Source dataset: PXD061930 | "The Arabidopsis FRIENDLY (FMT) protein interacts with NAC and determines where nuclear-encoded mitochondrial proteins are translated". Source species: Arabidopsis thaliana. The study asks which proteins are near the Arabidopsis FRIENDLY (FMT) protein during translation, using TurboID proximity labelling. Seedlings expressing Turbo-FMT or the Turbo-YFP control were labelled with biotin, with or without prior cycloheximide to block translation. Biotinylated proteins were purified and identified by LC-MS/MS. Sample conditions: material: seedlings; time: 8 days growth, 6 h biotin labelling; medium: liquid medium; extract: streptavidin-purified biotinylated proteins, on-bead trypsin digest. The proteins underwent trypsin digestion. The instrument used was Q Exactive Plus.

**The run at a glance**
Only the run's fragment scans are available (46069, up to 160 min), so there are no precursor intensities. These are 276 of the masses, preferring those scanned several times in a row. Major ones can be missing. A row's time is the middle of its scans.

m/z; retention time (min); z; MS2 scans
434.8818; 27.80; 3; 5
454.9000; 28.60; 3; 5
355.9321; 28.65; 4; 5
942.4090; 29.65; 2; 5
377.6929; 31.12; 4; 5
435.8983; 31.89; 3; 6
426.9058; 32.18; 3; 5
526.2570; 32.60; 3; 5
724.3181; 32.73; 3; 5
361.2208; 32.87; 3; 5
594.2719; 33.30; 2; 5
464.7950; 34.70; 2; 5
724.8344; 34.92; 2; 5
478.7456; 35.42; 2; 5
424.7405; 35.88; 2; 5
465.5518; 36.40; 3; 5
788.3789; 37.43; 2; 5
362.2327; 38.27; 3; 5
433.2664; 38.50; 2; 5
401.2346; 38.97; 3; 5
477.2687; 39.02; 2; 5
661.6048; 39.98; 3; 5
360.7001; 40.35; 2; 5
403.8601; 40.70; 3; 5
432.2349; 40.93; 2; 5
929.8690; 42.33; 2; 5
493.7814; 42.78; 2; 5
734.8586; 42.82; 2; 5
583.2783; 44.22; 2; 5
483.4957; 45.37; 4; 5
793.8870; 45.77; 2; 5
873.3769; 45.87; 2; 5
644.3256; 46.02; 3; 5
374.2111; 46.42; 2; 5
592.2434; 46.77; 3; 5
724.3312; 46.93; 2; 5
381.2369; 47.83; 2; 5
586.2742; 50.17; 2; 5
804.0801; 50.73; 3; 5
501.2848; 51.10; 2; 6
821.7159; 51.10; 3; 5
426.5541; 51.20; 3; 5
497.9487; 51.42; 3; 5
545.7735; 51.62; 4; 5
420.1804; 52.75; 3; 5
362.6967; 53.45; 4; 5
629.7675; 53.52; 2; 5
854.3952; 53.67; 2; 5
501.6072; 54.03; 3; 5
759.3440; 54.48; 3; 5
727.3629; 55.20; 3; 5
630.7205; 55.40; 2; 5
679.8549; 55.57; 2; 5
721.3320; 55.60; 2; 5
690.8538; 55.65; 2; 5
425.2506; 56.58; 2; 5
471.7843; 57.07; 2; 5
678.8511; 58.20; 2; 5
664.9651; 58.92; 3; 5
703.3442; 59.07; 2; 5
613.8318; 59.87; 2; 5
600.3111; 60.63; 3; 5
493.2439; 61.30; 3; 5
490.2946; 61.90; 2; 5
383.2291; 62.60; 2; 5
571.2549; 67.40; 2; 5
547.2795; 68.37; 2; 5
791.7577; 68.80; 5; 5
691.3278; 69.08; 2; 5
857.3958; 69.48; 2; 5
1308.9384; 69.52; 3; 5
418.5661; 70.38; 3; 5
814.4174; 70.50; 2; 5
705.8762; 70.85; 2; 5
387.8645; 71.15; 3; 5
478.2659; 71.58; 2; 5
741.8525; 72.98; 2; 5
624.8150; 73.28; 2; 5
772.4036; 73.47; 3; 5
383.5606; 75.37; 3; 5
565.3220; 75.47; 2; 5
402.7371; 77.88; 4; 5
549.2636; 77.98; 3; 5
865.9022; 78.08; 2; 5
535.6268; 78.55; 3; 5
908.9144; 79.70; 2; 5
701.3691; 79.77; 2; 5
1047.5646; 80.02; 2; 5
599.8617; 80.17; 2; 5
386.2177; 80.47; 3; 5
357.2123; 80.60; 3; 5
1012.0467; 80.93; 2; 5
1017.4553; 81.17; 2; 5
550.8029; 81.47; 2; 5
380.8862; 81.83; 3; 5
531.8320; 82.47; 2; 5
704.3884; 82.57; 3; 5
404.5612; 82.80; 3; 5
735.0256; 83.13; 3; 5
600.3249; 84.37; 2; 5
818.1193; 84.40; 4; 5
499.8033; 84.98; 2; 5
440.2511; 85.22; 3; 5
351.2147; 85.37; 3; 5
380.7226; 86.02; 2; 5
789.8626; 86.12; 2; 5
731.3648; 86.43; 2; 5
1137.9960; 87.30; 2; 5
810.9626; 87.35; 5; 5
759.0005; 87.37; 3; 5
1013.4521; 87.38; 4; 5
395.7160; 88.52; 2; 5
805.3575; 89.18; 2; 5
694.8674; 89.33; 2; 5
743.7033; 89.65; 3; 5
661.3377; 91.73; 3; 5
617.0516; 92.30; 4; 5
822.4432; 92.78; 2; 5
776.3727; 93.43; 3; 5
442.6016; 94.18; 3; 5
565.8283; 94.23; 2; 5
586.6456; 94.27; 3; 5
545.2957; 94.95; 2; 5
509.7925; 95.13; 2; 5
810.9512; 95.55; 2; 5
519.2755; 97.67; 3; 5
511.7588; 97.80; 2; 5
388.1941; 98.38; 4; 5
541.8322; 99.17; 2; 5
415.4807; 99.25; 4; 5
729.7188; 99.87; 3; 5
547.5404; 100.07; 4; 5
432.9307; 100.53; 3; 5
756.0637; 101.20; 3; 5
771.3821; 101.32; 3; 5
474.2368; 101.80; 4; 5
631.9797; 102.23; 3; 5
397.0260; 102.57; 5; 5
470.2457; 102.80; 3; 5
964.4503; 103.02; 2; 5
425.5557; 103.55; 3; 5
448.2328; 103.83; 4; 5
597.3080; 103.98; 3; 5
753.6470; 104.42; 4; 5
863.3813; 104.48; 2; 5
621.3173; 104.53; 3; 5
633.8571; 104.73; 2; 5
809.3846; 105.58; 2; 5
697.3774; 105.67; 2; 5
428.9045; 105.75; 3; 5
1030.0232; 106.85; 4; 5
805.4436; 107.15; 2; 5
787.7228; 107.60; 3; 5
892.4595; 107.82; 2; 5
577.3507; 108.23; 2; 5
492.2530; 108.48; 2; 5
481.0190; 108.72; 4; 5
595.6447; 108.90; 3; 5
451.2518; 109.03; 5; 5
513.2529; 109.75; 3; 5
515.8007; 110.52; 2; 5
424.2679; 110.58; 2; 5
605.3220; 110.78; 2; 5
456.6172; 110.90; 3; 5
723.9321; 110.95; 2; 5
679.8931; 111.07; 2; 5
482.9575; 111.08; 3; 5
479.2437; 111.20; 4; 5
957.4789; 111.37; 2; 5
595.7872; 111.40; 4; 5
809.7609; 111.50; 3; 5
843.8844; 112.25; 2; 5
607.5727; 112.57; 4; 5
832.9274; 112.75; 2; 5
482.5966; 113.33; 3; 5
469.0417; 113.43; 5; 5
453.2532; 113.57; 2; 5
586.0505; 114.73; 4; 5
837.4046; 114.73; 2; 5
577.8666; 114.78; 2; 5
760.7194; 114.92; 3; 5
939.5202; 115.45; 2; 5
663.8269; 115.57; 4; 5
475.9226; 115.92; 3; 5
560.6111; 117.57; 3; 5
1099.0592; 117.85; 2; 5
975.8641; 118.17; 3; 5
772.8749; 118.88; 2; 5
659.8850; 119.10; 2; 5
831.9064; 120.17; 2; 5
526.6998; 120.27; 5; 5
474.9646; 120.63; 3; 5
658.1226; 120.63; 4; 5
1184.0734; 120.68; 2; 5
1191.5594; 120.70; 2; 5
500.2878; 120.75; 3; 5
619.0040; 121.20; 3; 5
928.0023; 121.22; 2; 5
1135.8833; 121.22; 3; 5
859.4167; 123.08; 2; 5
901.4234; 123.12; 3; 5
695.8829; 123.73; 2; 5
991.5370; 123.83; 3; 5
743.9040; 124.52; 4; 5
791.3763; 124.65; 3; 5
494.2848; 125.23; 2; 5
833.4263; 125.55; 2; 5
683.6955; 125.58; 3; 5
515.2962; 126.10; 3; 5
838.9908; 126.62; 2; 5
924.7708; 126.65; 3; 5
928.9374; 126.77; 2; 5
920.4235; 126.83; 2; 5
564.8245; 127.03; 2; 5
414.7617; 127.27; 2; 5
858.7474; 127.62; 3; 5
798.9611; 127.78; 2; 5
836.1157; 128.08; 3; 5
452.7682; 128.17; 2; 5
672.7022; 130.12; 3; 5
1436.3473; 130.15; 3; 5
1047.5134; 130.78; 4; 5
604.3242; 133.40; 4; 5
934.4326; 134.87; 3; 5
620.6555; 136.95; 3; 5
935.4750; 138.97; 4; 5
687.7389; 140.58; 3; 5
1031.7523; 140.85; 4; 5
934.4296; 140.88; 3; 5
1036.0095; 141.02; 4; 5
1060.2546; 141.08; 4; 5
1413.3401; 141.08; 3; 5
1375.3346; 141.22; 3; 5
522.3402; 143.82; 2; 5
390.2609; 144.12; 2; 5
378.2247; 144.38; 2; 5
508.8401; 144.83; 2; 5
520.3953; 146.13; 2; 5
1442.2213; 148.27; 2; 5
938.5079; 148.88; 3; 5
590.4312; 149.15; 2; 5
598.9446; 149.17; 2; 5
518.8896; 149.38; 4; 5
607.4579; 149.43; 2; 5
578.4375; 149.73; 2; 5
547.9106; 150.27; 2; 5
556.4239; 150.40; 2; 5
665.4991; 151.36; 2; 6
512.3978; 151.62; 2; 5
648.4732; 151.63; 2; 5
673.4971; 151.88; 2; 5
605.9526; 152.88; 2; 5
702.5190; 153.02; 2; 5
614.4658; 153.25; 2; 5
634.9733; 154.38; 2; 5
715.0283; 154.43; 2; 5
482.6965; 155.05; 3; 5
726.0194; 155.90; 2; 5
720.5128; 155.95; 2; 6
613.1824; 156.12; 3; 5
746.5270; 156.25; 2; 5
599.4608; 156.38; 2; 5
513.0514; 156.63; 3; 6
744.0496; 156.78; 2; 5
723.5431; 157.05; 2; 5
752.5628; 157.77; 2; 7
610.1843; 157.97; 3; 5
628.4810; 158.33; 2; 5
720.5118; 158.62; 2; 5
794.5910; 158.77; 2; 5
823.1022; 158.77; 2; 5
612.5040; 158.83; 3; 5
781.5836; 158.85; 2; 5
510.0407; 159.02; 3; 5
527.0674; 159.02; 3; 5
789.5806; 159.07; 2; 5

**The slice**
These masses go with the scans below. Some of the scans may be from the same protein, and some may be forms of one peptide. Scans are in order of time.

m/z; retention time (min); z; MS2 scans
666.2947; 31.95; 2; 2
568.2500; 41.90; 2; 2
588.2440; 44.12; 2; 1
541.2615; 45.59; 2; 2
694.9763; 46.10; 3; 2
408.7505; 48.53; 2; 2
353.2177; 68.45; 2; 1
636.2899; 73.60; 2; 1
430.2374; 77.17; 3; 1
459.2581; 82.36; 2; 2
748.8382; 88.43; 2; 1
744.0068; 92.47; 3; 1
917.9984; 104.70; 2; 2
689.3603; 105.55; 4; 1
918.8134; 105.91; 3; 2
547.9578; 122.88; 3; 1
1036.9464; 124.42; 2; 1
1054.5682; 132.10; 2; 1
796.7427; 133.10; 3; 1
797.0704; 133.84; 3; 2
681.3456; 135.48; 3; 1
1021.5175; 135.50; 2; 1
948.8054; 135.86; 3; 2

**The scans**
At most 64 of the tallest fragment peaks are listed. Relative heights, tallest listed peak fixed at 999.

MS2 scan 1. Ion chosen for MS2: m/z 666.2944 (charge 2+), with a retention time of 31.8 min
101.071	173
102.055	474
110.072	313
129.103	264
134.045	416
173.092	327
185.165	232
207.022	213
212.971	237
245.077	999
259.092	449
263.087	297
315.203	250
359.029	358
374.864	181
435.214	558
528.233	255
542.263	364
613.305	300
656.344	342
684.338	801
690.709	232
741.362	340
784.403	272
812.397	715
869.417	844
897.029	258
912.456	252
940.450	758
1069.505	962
Peaks accounted for: 101.07 (Imm-Q); 102.06 (Imm-E); 134.05 (y1); 245.08 (y2-H2O); 259.09 (internal-EE); 263.09 (y2); 435.21 (b10^2); 542.26 (b5); 613.31 (b6); 656.34 (a7); 684.34 (b7); 741.36 (b8); 784.40 (a9); 812.40 (b9); 869.42 (b10); 912.46 (a11); 940.45 (b11); 1069.51 (b12)
Possible identities:
1. RDAAQAAGAGAEED, almost certain, 99%
Protein: T-complex protein 1 subunit theta (CCT8, Q94K05)

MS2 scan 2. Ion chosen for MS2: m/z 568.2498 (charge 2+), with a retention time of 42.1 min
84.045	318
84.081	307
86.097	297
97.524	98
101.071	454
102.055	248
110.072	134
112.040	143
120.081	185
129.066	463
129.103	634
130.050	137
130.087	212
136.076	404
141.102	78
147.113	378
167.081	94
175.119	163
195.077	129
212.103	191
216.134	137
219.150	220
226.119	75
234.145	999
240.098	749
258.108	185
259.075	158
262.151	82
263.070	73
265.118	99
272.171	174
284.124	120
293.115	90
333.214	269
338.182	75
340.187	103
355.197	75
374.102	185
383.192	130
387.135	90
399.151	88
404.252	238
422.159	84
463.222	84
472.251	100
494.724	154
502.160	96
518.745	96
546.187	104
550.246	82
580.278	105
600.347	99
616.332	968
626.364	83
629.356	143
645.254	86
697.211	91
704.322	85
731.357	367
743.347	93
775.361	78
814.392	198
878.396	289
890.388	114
Peaks accounted for: 84.05 (Imm-Q-NH3); 84.08 (Imm-K-NH3); 101.07 (Imm-Q); 102.06 (a1); 129.10 (y1-H2O); 130.05 (b1); 130.09 (y1-NH3); 147.11 (y1); 216.13 (y2-H2O); 234.15 (y2); 240.10 (b2-H2O); 258.11 (b2); 263.07 (internal-M[+15.9949]D); 284.12 (internal-PDA); 333.21 (y3); 383.19 (internal-PDAV); 387.14 (b3-H2O); 399.15 (internal-DPDA); 404.25 (y4); 494.72 (y9-H2O^2); 502.16 (b4-H2O); 616.33 (y6); 731.36 (y7); 814.39 (y8-CH4SO); 878.40 (y8)
Possible identities:
1. [+42.0106]-SQM[+15.9949]DPDAVSK, almost certain, 99%
Protein: Nuclear transport factor 2B (NTF2B, Q9C7F5)

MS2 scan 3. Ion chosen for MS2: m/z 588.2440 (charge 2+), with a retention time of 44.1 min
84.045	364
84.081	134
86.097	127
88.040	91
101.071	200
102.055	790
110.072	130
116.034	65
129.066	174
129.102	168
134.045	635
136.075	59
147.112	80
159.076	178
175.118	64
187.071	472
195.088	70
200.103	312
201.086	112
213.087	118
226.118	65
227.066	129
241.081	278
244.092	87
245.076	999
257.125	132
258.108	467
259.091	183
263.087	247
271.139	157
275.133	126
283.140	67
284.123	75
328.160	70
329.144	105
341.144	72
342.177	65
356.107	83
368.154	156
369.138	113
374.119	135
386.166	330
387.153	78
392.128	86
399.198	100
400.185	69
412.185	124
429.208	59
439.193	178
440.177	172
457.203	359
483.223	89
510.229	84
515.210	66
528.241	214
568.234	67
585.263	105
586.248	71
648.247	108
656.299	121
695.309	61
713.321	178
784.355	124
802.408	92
Relative to scan 1, the neutral mass is about 156.10 Da lighter. The peaks in common include that scan's y1 and y2. Shifted by that mass: that scan's b5 to 386.17 (b4 here), b6 to 457.20 (b5 here), b7 to 528.24 (b6 here), b8 to 585.26 (b7 here), b9 to 656.30 (b8 here).
Peaks accounted for: 84.05 (Imm-E-H2O); 88.04 (a1); 101.07 (Imm-Q); 102.06 (Imm-E); 116.03 (y1-H2O); 129.07 (internal-AG); 134.05 (y1); 159.08 (a2); 187.07 (b2); 200.10 (internal-AQ); 201.09 (internal-AE); 241.08 (internal-EE-H2O); 245.08 (y2-H2O); 257.13 (internal-AGAG); 258.11 (b3); 259.09 (internal-EE); 263.09 (y2); 271.14 (internal-AAQ); 328.16 (internal-QAAG); 329.14 (internal-AGAE); 342.18 (internal-AAQA); 368.15 (b4-H2O); 369.14 (b4-NH3); 374.12 (y3-H2O); 386.17 (b4); 387.15 (internal-GAEE); 392.13 (y3); 429.21 (a5); 439.19 (b5-H2O); 440.18 (b5-NH3); 457.20 (b5); 510.23 (b6-H2O); 528.24 (b6); 568.23 (b7-NH3); 585.26 (b7); 648.25 (y7); 656.30 (b8); 695.31 (b9-H2O); 713.32 (b9); 784.36 (b10)
Possible identities:
1. DAAQAAGAGAEED, almost certain, 99%
Protein: T-complex protein 1 subunit theta (CCT8, Q94K05)

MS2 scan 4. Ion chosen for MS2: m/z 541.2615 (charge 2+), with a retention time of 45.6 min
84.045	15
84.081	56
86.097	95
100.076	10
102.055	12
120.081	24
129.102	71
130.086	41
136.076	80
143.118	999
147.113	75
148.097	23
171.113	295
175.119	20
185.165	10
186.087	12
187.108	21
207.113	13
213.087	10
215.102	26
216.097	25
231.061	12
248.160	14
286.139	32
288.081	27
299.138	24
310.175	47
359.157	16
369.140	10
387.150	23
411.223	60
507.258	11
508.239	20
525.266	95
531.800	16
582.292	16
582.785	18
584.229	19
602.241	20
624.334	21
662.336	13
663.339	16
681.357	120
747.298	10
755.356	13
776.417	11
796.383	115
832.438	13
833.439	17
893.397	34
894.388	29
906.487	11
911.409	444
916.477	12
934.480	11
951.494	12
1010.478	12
Peaks accounted for: 84.08 (Imm-K-NH3); 129.10 (y1-H2O); 130.09 (y1-NH3); 136.08 (Imm-Y); 143.12 (a2); 147.11 (y1); 171.11 (b2); 187.11 (internal-VD-CO); 215.10 (internal-VD); 216.10 (internal-NT); 231.06 (internal-DD); 286.14 (b3); 288.08 (internal-DDG); 310.18 (y2); 387.15 (internal-VDDG); 411.22 (y3); 507.26 (y4-H2O); 508.24 (y4-NH3); 525.27 (y4); 624.33 (y5); 663.34 (y6-H2O); 681.36 (y6); 796.38 (y7); 893.40 (y8-H2O); 894.39 (y8-NH3); 911.41 (y8); 1010.48 (y9)
Possible identities:
1. AVDDGVNTYK, almost certain, 99%
Protein: T-complex protein 1 subunit theta (CCT8, Q94K05)

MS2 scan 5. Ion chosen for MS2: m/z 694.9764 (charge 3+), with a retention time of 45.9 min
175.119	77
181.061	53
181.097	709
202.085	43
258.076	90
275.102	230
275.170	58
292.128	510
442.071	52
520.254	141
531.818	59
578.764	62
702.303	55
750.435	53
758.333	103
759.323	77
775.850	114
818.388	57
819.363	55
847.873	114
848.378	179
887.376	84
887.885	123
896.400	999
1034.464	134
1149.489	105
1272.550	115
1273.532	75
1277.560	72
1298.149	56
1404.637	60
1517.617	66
Peaks accounted for: 275.10 (b2-NH3); 275.17 (y2); 292.13 (b2); 520.25 (y4); 775.85 (y13^2); 819.36 (y14^2); 847.87 (b15^2); 848.38 (b15^2+i); 887.89 (y16-NH3^2); 896.40 (y16^2); 1034.46 (y8); 1149.49 (y9); 1277.56 (y10)
Possible identities:
1. YQPGSSSVQDNREDMNQK, almost certain, 99%
Protein: Plant UBX domain-containing protein 9 (PUX9, Q4V3D3)

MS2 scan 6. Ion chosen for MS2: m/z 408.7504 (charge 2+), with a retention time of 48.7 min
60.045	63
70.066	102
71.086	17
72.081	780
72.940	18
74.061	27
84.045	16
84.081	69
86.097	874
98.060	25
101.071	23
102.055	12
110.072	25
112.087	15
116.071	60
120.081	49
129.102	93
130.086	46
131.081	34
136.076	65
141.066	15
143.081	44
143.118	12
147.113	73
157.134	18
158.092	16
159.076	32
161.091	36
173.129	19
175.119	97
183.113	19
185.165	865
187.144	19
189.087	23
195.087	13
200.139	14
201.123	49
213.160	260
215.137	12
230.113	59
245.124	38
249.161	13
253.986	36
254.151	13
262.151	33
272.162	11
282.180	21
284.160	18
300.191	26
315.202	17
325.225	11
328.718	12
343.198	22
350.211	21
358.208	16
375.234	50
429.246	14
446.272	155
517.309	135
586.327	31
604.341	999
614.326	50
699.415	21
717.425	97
Peaks accounted for: 60.05 (Imm-S); 72.08 (Imm-V); 84.08 (Imm-K-NH3); 86.10 (Imm-L/I); 112.09 (Imm-R-NH3); 158.09 (y1-NH3); 173.13 (internal-LS-CO); 175.12 (y1); 183.11 (internal-LS-H2O); 185.17 (a2); 201.12 (internal-LS); 213.16 (b2); 272.16 (b5^2); 282.18 (b3-H2O); 300.19 (b3); 343.20 (internal-DKV); 350.21 (y6-H2O^2); 517.31 (y4); 586.33 (y5-H2O); 604.34 (y5); 699.42 (y6-H2O); 717.43 (y6)
Possible identities:
1. VLSDKVR, highly likely, 90%
Protein: hypothetical protein (AT9943_LOCUS8568, A0A7G2EGL1)

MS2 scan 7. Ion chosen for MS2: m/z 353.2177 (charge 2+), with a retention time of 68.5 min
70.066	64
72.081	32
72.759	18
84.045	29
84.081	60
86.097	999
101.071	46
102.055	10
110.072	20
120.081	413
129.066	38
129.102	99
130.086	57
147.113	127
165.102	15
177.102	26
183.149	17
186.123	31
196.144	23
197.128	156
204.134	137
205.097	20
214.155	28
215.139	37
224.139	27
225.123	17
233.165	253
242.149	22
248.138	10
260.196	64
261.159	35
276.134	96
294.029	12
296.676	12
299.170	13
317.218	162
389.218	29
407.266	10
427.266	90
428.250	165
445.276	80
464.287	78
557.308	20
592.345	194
Peaks accounted for: 84.08 (Imm-K-NH3); 86.10 (Imm-L/I); 101.07 (internal-GA-CO); 120.08 (Imm-F); 129.07 (internal-GA); 129.10 (y1-H2O); 130.09 (y1-NH3); 147.11 (y1); 186.12 (y2-H2O); 204.13 (y2); 214.16 (a3); 224.14 (b3-H2O); 233.17 (internal-FI-CO); 242.15 (b3); 261.16 (internal-FI); 276.13 (internal-GAF); 296.68 (y6^2); 317.22 (y3); 389.22 (b4); 464.29 (y4); 592.35 (y6)
Possible identities:
1. IGAFIGK, almost certain, 98%
Protein: L-arabinokinase (AN1_LOCUS14623, A0A654FI53)

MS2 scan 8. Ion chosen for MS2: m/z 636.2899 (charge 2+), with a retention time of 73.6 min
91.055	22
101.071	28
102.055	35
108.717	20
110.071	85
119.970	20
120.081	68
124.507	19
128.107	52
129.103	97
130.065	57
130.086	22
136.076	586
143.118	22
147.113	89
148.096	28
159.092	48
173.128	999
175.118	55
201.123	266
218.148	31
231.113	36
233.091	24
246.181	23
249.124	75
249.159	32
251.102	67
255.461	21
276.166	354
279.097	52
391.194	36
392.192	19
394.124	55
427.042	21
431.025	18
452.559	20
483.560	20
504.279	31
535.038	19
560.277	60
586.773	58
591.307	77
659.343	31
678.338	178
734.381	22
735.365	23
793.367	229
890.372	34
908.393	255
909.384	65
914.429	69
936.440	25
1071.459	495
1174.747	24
Peaks accounted for: 136.08 (Imm-Y); 173.13 (a2); 175.12 (y1); 201.12 (b2); 251.10 (internal-YD-CO); 276.17 (y2); 279.10 (internal-YD); 391.19 (y3); 394.12 (internal-YDD); 504.28 (y4); 591.31 (y5); 678.34 (y6); 793.37 (y7); 890.37 (y8-H2O); 908.39 (y8); 1071.46 (y9)
Possible identities:
1. SIYDDSSLDTR, almost certain, 99%
Protein: Plant UBX domain-containing protein 9 (PUX9, Q4V3D3)

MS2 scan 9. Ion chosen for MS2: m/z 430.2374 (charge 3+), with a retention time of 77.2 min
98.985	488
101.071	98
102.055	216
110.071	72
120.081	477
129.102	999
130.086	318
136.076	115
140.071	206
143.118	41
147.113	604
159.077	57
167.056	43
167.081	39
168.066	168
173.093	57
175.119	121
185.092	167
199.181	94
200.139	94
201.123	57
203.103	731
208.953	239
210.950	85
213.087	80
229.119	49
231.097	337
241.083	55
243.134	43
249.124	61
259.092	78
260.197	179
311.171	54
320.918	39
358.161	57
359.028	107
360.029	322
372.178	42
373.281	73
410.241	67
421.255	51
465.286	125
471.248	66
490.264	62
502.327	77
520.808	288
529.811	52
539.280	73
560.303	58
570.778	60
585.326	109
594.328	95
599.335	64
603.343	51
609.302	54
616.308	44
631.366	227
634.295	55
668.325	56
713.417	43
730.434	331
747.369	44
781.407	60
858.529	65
Peaks accounted for: 102.06 (Imm-E); 129.10 (y1-H2O); 130.09 (y1-NH3); 147.11 (y1); 200.14 (internal-AK); 201.12 (internal-VE-CO); 203.10 (a2); 213.09 (b2-H2O); 229.12 (internal-VE); 231.10 (b2); 241.08 (internal-EE-H2O); 243.13 (internal-EL); 259.09 (internal-EE); 260.20 (y2); 358.16 (internal-VEE); 372.18 (internal-EEL); 373.28 (y3); 421.26 (y7-NH3^2); 465.29 (y8^2); 471.25 (internal-VEEL); 502.33 (y4); 520.81 (y9-H2O^2); 529.81 (y9^2); 585.33 (y10-H2O^2); 594.33 (y10^2); 631.37 (y5); 730.43 (y6); 858.53 (y7)
Possible identities:
1. TEEAKVEELIK, almost certain, 99%
Protein: T-complex protein 1 subunit theta (CCT8, Q94K05)

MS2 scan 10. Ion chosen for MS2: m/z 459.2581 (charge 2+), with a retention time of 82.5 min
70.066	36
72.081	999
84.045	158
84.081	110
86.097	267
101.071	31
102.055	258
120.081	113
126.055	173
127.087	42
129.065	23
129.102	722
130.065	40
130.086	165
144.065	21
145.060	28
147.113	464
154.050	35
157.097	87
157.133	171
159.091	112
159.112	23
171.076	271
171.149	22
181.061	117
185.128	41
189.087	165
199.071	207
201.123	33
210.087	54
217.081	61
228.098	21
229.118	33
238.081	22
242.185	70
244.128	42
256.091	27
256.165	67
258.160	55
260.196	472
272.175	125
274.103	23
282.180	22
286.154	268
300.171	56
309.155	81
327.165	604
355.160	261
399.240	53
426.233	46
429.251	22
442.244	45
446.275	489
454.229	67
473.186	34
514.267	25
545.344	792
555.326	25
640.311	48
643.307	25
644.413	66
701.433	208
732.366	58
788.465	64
Peaks accounted for: 72.08 (Imm-V); 84.05 (Imm-E-H2O); 84.08 (Imm-K-NH3); 86.10 (Imm-L/I); 102.06 (a1); 129.10 (y1-H2O); 130.09 (y1-NH3); 145.06 (internal-SG); 147.11 (y1); 157.10 (internal-GV); 159.09 (Imm-W); 189.09 (a2); 199.07 (b2-H2O); 217.08 (b2); 242.19 (y2-H2O); 244.13 (internal-SGV); 256.09 (b3-H2O); 256.17 (internal-GVV); 258.16 (internal-VW-CO); 260.20 (y2); 272.18 (internal-WL-CO); 274.10 (b3); 286.15 (internal-VW); 300.17 (internal-WL); 355.16 (b4-H2O); 399.24 (internal-VWL); 429.25 (y3-NH3); 442.24 (internal-GVVW); 446.28 (y3); 454.23 (b5-H2O); 545.34 (y4); 640.31 (b6-H2O); 644.41 (y5); 701.43 (y6); 788.47 (y7)
Possible identities:
1. ESGVVWLK, almost certain, 99%
Protein: Uncharacterized protein (AXX17_At1g09210, A0A178W8C5)

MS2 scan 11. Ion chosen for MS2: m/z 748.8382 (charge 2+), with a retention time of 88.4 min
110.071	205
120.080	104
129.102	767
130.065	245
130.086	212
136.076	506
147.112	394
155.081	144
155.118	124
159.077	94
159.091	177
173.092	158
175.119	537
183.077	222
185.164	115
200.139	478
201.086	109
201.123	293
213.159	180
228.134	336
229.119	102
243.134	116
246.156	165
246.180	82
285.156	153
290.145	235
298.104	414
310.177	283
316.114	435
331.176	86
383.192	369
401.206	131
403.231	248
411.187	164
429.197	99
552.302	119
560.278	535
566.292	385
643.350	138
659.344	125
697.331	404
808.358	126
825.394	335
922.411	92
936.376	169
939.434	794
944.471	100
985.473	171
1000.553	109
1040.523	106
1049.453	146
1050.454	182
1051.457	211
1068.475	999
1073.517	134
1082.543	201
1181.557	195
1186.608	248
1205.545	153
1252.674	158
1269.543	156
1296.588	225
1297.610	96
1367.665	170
Peaks accounted for: 136.08 (Imm-Y); 173.09 (a2); 175.12 (y1); 183.08 (b2-H2O); 201.09 (b2); 201.12 (internal-DI-CO); 229.12 (internal-DI); 243.13 (internal-IE); 290.15 (y2); 298.10 (b3-H2O); 316.11 (b3); 403.23 (y3); 411.19 (b4-H2O); 429.20 (b4); 566.29 (y4); 697.33 (y5); 808.36 (y6-NH3); 825.39 (y6); 922.41 (y7-NH3); 939.43 (y7); 1050.45 (y8-H2O); 1051.46 (y8-NH3); 1068.48 (y8); 1181.56 (y9); 1296.59 (y10)
Possible identities:
1. EADIENQMYLDR, almost certain, 99%
Protein: hypothetical protein (AN1_LOCUS7394, A0A654ERL1)

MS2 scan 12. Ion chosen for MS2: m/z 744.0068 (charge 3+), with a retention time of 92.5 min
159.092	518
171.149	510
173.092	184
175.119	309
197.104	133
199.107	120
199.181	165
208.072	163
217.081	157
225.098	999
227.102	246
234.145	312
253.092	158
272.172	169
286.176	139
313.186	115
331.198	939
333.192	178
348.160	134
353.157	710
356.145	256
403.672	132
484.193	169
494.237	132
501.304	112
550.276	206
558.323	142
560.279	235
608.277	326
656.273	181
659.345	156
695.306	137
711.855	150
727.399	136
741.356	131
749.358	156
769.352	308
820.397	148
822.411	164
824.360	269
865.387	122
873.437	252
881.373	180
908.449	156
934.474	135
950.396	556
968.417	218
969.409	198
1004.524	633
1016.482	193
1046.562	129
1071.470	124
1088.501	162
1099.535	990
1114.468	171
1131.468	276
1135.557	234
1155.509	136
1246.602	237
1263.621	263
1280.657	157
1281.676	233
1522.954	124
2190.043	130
Peaks accounted for: 159.09 (Imm-W); 199.11 (internal-PE-CO); 217.08 (internal-SE); 225.10 (a2); 227.10 (internal-PE); 234.15 (y2); 253.09 (b2); 313.19 (y3-H2O); 331.20 (y3); 348.16 (b6^2); 356.15 (internal-PEE); 403.67 (b7-H2O^2); 494.24 (b4); 501.30 (y5); 550.28 (y10^2); 558.32 (y6); 608.28 (b5); 695.31 (b6); 824.36 (b7); 873.44 (y8); 881.37 (b8); 950.40 (b17^2); 968.42 (b9); 1099.54 (y10); 1131.47 (b10)
Possible identities:
1. HDLQNSEGSYPEEWGGIPSK, almost certain, 99%
Protein: Plant UBX domain-containing protein 9 (PUX9, Q4V3D3)

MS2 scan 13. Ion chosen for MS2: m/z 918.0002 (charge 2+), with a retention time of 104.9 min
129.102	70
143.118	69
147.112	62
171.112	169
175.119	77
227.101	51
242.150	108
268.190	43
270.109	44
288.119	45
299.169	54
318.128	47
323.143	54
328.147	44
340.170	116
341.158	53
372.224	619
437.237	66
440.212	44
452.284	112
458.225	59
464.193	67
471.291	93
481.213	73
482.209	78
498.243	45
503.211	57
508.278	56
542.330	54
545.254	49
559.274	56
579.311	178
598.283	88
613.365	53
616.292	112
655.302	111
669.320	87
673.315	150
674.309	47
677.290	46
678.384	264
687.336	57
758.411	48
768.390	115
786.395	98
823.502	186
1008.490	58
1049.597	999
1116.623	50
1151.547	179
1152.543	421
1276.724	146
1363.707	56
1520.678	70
Peaks accounted for: 129.10 (y1-H2O); 143.12 (a2); 147.11 (y1); 171.11 (b2); 227.10 (internal-PE); 242.15 (b3); 270.11 (internal-ATD-H2O); 288.12 (internal-ATD); 318.13 (internal-TDT); 372.22 (y4); 437.24 (internal-IPEP); 440.21 (b5-H2O); 452.28 (internal-PLAAV); 458.23 (b5); 471.29 (y5); 508.28 (internal-PEPLA); 542.33 (y6); 559.27 (b6); 579.31 (internal-PEPLAA); 598.28 (b7-H2O); 613.37 (y7); 616.29 (b7); 655.30 (b8-H2O); 673.32 (b8); 768.39 (b9-H2O); 786.40 (b9); 823.50 (y9); 1049.60 (y11); 1276.72 (y14)
Possible identities:
1. AVATDTGGIPEPLAAVPGAK, almost certain, 99%
Protein: PB1 domain-containing protein (At3g18230, A0A654F9N1)

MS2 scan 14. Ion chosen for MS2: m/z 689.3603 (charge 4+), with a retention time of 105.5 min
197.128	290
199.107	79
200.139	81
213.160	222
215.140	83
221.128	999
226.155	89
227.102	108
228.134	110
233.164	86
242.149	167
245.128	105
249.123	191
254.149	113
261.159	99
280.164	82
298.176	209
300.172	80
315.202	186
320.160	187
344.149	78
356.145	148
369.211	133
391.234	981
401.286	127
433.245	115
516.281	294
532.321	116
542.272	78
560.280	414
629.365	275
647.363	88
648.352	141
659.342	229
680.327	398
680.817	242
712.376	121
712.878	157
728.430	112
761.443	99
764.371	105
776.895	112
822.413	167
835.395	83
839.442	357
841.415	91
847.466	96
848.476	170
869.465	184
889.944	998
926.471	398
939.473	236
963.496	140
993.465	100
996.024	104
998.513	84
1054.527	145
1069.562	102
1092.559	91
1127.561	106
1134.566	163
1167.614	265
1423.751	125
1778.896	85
Peaks accounted for: 200.14 (y2-H2O); 221.13 (a2); 249.12 (b2); 298.18 (y3-NH3); 315.20 (y3); 320.16 (internal-TAF); 356.15 (internal-PEE); 369.21 (internal-PVTA); 433.25 (internal-TAFI); 516.28 (internal-PVTAF); 629.37 (internal-PVTAFI); 712.38 (y13^2); 712.88 (y13^2+i); 776.90 (y14^2); 841.42 (y15^2); 869.47 (y8); 889.94 (y16^2); 939.47 (y17^2); 996.02 (y18^2); 998.51 (y9); 1069.56 (y19^2); 1127.56 (y10); 1423.75 (y13); 1778.90 (y16)
Possible identities:
1. TFPVTAFIVPEEPAKEEPAKEEPAK, almost certain, 98%
Protein: Uncharacterized protein (AXX17_At1g09210, A0A178W8C5)

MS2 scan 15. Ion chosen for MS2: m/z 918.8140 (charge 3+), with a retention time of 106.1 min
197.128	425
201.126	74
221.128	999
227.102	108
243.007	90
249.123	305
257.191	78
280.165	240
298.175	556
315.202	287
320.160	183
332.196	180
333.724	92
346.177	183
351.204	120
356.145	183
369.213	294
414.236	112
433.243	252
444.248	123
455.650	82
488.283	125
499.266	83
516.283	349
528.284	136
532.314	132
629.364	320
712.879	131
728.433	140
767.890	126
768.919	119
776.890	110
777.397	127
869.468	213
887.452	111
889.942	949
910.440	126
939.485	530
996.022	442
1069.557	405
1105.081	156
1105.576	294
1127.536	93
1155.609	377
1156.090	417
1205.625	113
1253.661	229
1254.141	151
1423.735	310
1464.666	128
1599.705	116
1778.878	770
The same neutral mass as scan 14, at another charge. Shared peaks include that scan's y10, y13, y14^2, y16, y16^2, y17^2, y18^2 and y19^2.
Peaks accounted for: 197.13 (internal-PV); 201.13 (y2-NH3); 221.13 (a2); 227.10 (internal-PE); 249.12 (b2); 298.18 (y3-NH3); 315.20 (y3); 320.16 (internal-TAF); 332.20 (internal-AFI); 346.18 (b3); 356.15 (internal-PEE); 369.21 (internal-PVTA); 433.24 (internal-TAFI); 444.25 (y4); 516.28 (internal-PVTAF); 528.28 (b5-H2O); 629.36 (internal-PVTAFI); 767.89 (y14-H2O^2); 776.89 (y14^2); 777.40 (y14^2+i); 869.47 (y8); 889.94 (y16^2); 939.49 (y17^2); 996.02 (y18^2); 1069.56 (y19^2); 1105.08 (y20^2); 1105.58 (y20^2+i); 1127.54 (y10); 1155.61 (y21^2); 1156.09 (b21^2); 1253.66 (y23^2); 1423.74 (y13); 1778.88 (y16)
Possible identities:
1. TFPVTAFIVPEEPAKEEPAKEEPAK, almost certain, 99%
Protein: Uncharacterized protein (AXX17_At1g09210, A0A178W8C5)

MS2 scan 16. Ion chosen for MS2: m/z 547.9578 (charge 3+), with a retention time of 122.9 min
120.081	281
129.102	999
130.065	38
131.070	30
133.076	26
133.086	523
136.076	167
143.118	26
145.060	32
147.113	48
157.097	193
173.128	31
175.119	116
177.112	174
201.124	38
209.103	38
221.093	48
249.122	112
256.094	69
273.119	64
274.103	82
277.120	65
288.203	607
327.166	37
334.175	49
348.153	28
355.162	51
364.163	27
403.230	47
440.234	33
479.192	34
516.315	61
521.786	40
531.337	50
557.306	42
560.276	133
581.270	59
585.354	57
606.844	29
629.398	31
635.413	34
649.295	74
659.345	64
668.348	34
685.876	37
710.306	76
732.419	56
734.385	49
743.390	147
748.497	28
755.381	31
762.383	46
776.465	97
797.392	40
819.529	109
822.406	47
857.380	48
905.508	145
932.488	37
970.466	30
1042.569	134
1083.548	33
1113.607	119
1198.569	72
Peaks accounted for: 120.08 (Imm-F); 129.10 (a2); 157.10 (b2); 173.13 (internal-TV-CO); 175.12 (y1); 201.12 (internal-TV); 209.10 (internal-AH); 249.12 (internal-EF-CO); 256.09 (internal-N[+0.9840]GT-H2O); 274.10 (internal-N[+0.9840]GT); 277.12 (internal-EF); 288.20 (y2); 403.23 (y3); 516.32 (y4); 521.79 (y8^2); 557.31 (y9^2); 606.84 (y10^2); 629.40 (y5); 685.88 (y12^2); 734.39 (b14^2); 743.39 (y13^2); 776.47 (y6); 905.51 (y7); 1042.57 (y8); 1113.61 (y9)
Possible identities:
1. GVN[+0.9840]GTVAHEFIIDLR, almost certain, 99%
Protein: Glycine dehydrogenase (decarboxylating) 1, mitochondrial (GLDP1, Q94B78) (or a close relative)

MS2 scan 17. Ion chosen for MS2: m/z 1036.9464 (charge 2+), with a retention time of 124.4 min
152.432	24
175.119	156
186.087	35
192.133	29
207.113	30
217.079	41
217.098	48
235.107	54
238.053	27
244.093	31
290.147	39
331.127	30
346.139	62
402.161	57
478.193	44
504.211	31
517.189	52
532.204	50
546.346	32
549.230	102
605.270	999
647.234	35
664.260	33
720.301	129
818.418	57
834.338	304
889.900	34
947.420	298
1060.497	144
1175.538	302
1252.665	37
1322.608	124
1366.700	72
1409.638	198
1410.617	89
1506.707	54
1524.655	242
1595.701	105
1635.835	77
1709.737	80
Peaks accounted for: 175.12 (y1); 186.09 (internal-NA); 207.11 (a2); 217.10 (b2-H2O); 235.11 (b2); 244.09 (internal-EN); 290.15 (y2); 331.13 (internal-SEN); 346.14 (b3-H2O); 402.16 (internal-SENA); 478.19 (b4); 532.20 (b5-NH3); 549.23 (b5); 605.27 (y5); 647.23 (b6-NH3); 664.26 (b6); 720.30 (y6); 834.34 (y7); 947.42 (y8); 1060.50 (y9); 1175.54 (y10); 1322.61 (y11); 1409.64 (y12); 1524.66 (y13); 1595.70 (y14); 1709.74 (y15)
Possible identities:
1. FSENADSFDLLNDPSMDR, almost certain, 99%
Protein: Pumilio homolog 3 (APUM3, Q9ZW02)

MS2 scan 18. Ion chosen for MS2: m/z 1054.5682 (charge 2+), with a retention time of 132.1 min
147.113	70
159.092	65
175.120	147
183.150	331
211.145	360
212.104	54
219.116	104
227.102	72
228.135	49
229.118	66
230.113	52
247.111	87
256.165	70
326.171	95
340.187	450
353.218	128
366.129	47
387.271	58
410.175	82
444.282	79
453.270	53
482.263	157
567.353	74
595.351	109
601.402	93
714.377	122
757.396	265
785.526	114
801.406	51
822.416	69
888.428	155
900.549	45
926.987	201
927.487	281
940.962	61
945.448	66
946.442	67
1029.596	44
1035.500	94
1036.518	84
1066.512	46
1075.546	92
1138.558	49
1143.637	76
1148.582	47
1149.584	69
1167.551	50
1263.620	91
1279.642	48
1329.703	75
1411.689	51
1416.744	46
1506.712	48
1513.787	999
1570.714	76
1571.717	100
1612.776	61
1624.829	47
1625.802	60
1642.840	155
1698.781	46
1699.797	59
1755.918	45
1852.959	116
Peaks accounted for: 175.12 (y1); 183.15 (internal-LP-CO); 211.15 (internal-LP); 227.10 (internal-EP); 256.17 (b3); 340.19 (internal-PIE); 353.22 (b4); 387.27 (y3); 453.27 (internal-LPIE); 567.35 (a6); 595.35 (b6); 601.40 (y5); 757.40 (y14^2); 785.53 (y7); 900.55 (y8); 926.99 (y17^2); 927.49 (y17^2+i); 1029.60 (y9); 1143.64 (y10); 1329.70 (y12); 1416.74 (y13); 1513.79 (y14); 1624.83 (y15-H2O); 1625.80 (y15-NH3); 1642.84 (y15); 1755.92 (y16); 1852.96 (y17)
Possible identities:
1. AALPIEPSGENEDAITLLVR, almost certain, 99%
Protein: Plant UBX domain-containing protein 9 (PUX9, Q4V3D3)

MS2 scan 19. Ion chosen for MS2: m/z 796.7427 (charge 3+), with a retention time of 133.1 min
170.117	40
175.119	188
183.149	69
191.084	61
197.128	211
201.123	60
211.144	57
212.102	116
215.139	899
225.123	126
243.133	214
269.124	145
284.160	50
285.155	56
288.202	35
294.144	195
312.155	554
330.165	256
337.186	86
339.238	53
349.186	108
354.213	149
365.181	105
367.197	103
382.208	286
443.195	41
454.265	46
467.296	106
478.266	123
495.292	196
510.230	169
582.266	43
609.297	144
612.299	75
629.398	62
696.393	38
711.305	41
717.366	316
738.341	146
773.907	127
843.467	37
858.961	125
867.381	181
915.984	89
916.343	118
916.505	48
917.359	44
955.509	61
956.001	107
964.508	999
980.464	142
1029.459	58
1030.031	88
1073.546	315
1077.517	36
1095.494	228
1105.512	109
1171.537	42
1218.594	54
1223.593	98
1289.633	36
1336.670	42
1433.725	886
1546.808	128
Peaks accounted for: 175.12 (y1); 183.15 (internal-LP-CO); 201.12 (internal-IS); 211.14 (internal-LP); 212.10 (internal-PN); 215.14 (a2); 225.12 (b2-H2O); 243.13 (b2); 269.12 (internal-PNG); 285.16 (internal-NGL); 312.16 (b3-H2O); 330.17 (b3); 339.24 (internal-PLK); 382.21 (internal-PNGL); 443.20 (b4-H2O); 454.27 (internal-PLKD); 495.29 (internal-PNGLL); 510.23 (y4); 609.30 (y5); 612.30 (y10^2); 696.39 (internal-PLKDIE); 717.37 (y12^2); 738.34 (y6); 773.91 (y13^2); 858.96 (y15^2); 867.38 (y7); 915.98 (y16^2); 956.00 (y17-NH3^2); 964.51 (y17^2); 980.46 (y8); 1030.03 (y18^2); 1073.55 (y19^2); 1095.49 (y9); 1223.59 (y10); 1336.67 (y11); 1433.73 (y12); 1546.81 (y13)
Possible identities:
1. EISMPNGLLPLKDIEEVGYDR, almost certain, 99%
Protein: Uncharacterized protein (AXX17_At1g09210, A0A178W8C5)

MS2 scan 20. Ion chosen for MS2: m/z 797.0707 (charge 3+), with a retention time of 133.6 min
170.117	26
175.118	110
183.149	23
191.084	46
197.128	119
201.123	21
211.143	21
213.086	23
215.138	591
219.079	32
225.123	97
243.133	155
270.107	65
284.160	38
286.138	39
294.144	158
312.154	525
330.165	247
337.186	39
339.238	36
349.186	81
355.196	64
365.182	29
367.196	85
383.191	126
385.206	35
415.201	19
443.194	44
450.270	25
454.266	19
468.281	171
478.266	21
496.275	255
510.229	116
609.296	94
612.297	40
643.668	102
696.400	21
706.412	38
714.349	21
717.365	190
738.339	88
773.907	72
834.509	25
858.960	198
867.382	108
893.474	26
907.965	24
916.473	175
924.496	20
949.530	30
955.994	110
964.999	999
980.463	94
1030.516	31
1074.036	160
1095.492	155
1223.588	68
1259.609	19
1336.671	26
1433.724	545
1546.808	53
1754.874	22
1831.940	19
Compared with scan 19, the neutral mass is about 0.98 Da heavier. The peaks in common include scan 19's y10, y10^2, y11, y12, y12^2, y13, y13^2 and y15^2. Shifted by that mass, divided by the ion's charge: that scan's y16^2 to 916.47, y17^2 to 965.00, y18^2 to 1030.52, y19^2 to 1074.04.
Peaks accounted for: 175.12 (y1); 183.15 (internal-LP-CO); 191.08 (internal-SM-CO); 201.12 (internal-IS); 211.14 (internal-LP); 213.09 (internal-PN[+0.9840]); 215.14 (a2); 219.08 (internal-SM); 225.12 (b2-H2O); 243.13 (b2); 270.11 (internal-PN[+0.9840]G); 286.14 (internal-N[+0.9840]GL); 312.15 (b3-H2O); 330.17 (b3); 339.24 (internal-PLK); 383.19 (internal-PN[+0.9840]GL); 443.19 (b4-H2O); 454.27 (internal-PLKD); 496.28 (internal-PN[+0.9840]GLL); 510.23 (y4); 609.30 (y5); 612.30 (y10^2); 717.37 (y12^2); 738.34 (y6); 773.91 (y13^2); 858.96 (y15^2); 867.38 (y7); 907.97 (y16-NH3^2); 916.47 (y16^2); 955.99 (y17-H2O^2); 965.00 (y17^2); 980.46 (y8); 1030.52 (y18^2); 1074.04 (y19^2); 1095.49 (y9); 1223.59 (y10); 1336.67 (y11); 1433.72 (y12); 1546.81 (y13); 1831.94 (y16)
Possible identities:
1. EISMPN[+0.9840]GLLPLKDIEEVGYDR, almost certain, 99%
Protein: Uncharacterized protein (AXX17_At1g09210, A0A178W8C5)

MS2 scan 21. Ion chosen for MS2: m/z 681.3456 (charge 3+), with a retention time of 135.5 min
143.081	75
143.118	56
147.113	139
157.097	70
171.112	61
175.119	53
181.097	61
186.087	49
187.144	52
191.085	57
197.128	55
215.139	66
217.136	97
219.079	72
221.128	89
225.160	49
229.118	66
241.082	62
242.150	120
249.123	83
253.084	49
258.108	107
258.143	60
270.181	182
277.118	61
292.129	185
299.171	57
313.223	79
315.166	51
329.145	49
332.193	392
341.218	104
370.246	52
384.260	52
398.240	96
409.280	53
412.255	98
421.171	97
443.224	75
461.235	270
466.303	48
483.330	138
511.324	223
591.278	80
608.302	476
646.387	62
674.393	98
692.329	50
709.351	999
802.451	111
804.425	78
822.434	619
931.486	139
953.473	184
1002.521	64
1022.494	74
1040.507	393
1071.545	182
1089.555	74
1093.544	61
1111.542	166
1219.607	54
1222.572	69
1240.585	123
Peaks accounted for: 143.12 (internal-GL-CO); 147.11 (y1); 157.10 (b2); 171.11 (internal-GL); 186.09 (internal-GQ); 187.14 (internal-LT-CO); 191.09 (internal-SM-CO); 197.13 (internal-LT-H2O); 215.14 (internal-LT); 219.08 (internal-SM); 221.13 (internal-TF-CO); 242.15 (internal-GLA); 249.12 (internal-TF); 258.11 (internal-QE); 258.14 (y2-NH3); 270.18 (b3); 277.12 (internal-FE); 292.13 (internal-YQ); 299.17 (internal-GLAG); 313.22 (a4); 315.17 (y3-NH3); 329.15 (internal-QEA); 332.19 (y3); 341.22 (b4); 370.25 (a5); 398.24 (b5); 421.17 (internal-YQE); 443.22 (y4-H2O); 461.24 (y4); 483.33 (a6); 511.32 (b6); 591.28 (y5-NH3); 608.30 (y5); 646.39 (a7); 674.39 (b7); 692.33 (y6-NH3); 709.35 (y6); 802.45 (b8); 804.43 (y7-H2O); 822.43 (y7); 931.49 (b9); 953.47 (y8); 1002.52 (b10); 1022.49 (y9-H2O); 1040.51 (y9); 1071.55 (b11-H2O); 1089.56 (b11); 1111.54 (y10); 1222.57 (y11-H2O); 1240.59 (y11)
Possible identities:
1. VGLAGLYQEASMLTFEGQK, almost certain, 99%
Protein: Nuclear transport factor 2B (NTF2B, Q9C7F5)

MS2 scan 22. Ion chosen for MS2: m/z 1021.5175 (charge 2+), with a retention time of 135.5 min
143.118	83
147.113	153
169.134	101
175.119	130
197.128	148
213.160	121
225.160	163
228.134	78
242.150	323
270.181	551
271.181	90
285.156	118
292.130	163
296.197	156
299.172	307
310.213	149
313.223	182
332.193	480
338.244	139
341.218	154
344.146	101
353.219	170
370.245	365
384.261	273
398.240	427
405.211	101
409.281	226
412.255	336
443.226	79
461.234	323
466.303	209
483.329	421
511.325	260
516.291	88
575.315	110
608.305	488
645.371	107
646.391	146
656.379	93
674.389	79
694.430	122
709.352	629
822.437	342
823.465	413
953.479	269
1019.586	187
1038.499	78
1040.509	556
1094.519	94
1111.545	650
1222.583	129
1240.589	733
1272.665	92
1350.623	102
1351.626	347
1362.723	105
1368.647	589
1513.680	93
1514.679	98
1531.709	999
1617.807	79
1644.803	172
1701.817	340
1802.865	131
Same neutral mass as scan 21, at another charge and at about the same time. Shared peaks include that scan's y4, y5, y6, y7, y8, y9, y10 and y11.
Peaks accounted for: 147.11 (y1); 242.15 (internal-GLA); 270.18 (b3); 292.13 (internal-YQ); 299.17 (internal-GLAG); 313.22 (a4); 332.19 (y3); 341.22 (b4); 370.25 (a5); 398.24 (b5); 405.21 (internal-LYQ); 443.23 (y4-H2O); 461.23 (y4); 483.33 (a6); 511.33 (b6); 608.31 (y5); 646.39 (a7); 656.38 (b7-H2O); 674.39 (b7); 709.35 (y6); 822.44 (y7); 953.48 (y8); 1040.51 (y9); 1094.52 (y10-NH3); 1111.55 (y10); 1222.58 (y11-H2O); 1240.59 (y11); 1351.63 (y12-NH3); 1368.65 (y12); 1514.68 (y13-NH3); 1531.71 (y13); 1644.80 (y14); 1701.82 (y15)
Possible identities:
1. VGLAGLYQEASMLTFEGQK, almost certain, 99%
Protein: Nuclear transport factor 2B (NTF2B, Q9C7F5)

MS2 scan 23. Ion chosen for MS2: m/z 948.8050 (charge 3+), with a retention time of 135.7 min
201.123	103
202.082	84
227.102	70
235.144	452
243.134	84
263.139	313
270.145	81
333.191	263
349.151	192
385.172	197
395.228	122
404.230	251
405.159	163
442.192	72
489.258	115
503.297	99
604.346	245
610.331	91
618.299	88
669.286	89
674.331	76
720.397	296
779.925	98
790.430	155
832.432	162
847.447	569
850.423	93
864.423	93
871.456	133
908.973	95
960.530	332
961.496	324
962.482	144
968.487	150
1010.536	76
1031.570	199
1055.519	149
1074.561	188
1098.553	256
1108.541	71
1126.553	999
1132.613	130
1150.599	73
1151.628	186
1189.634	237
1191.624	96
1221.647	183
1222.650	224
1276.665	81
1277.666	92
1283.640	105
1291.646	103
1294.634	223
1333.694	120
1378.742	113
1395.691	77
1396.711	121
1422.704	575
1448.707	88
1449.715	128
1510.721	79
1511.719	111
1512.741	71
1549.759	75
Peaks accounted for: none
Possible identities: unknown
Several fragments fit a peptide of similar m/z: YVLTGRYDSAPATDGSGTALGWTVAWK (3+, m/z 948.47): 263.14 (b2); 333.19 (y2); 404.23 (y3); 503.30 (y4); 604.35 (y5); 790.43 (y6); 847.45 (y7); 960.53 (y8); 968.49 (b8); 1031.57 (y9); 1055.52 (b9); 1126.55 (b10); 1132.61 (y10); 1189.63 (y11); 1276.67 (y12); 1294.63 (b12); 1333.69 (y13); 1395.69 (b13); 1448.71 (y14); 1510.72 (b14); 1549.76 (y15)

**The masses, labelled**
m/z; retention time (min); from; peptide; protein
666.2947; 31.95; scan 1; RDAAQAAGAGAEED; CCT8
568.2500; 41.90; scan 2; [+42.0106]-SQM[+15.9949]DPDAVSK; NTF2B
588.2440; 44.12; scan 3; DAAQAAGAGAEED; CCT8
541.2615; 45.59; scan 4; AVDDGVNTYK; CCT8
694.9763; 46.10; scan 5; YQPGSSSVQDNREDMNQK; PUX9
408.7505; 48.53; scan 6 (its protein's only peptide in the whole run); VLSDKVR; hypothetical protein (A0A7G2EGL1) (rests on one peptide)
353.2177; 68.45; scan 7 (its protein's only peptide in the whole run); IGAFIGK; L-arabinokinase (A0A654FI53) (rests on one peptide)
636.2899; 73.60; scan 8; SIYDDSSLDTR; PUX9
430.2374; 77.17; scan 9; TEEAKVEELIK; CCT8
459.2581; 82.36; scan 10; ESGVVWLK; Uncharacterized protein (A0A178W8C5)
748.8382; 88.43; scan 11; EADIENQMYLDR; hypothetical protein (A0A654ERL1)
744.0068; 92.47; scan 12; HDLQNSEGSYPEEWGGIPSK; PUX9
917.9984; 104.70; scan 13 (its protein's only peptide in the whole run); AVATDTGGIPEPLAAVPGAK; PB1 domain-containing protein (A0A654F9N1) (rests on one peptide)
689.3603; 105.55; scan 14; TFPVTAFIVPEEPAKEEPAKEEPAK; Uncharacterized protein (A0A178W8C5)
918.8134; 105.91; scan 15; TFPVTAFIVPEEPAKEEPAKEEPAK; Uncharacterized protein (A0A178W8C5)
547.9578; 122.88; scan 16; GVN[+0.9840]GTVAHEFIIDLR; GLDP1 (or a close relative)
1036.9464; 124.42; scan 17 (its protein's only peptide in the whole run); FSENADSFDLLNDPSMDR; APUM3 (rests on one peptide)
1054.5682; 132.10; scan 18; AALPIEPSGENEDAITLLVR; PUX9
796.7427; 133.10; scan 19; EISMPNGLLPLKDIEEVGYDR; Uncharacterized protein (A0A178W8C5)
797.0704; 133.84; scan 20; EISMPN[+0.9840]GLLPLKDIEEVGYDR; Uncharacterized protein (A0A178W8C5)
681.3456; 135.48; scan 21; VGLAGLYQEASMLTFEGQK; NTF2B
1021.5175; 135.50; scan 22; VGLAGLYQEASMLTFEGQK; NTF2B
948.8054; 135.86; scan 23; unlabelled; -

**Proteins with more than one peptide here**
- Scans 1, 3, 4 and 9: 4 peptides of T-complex protein 1 subunit theta (CCT8, Q94K05). These scans cover residues 274-284, 394-403 and 536-549 of its 549 residues.
- Scans 2, 21 and 22: 2 peptides of Nuclear transport factor 2B (NTF2B, Q9C7F5). These scans cover residues 2-11 and 26-44 of its 126 residues.
- Scans 5, 8, 12 and 18: 4 peptides of Plant UBX domain-containing protein 9 (PUX9, Q4V3D3). These scans cover residues 48-58, 281-298, 309-328 and 377-396 of its 469 residues.
- Scans 10, 14, 15, 19 and 20: 3 peptides of Uncharacterized protein (AXX17_At1g09210, A0A178W8C5). These scans cover residues 31-59 and 130-154 of its 179 residues.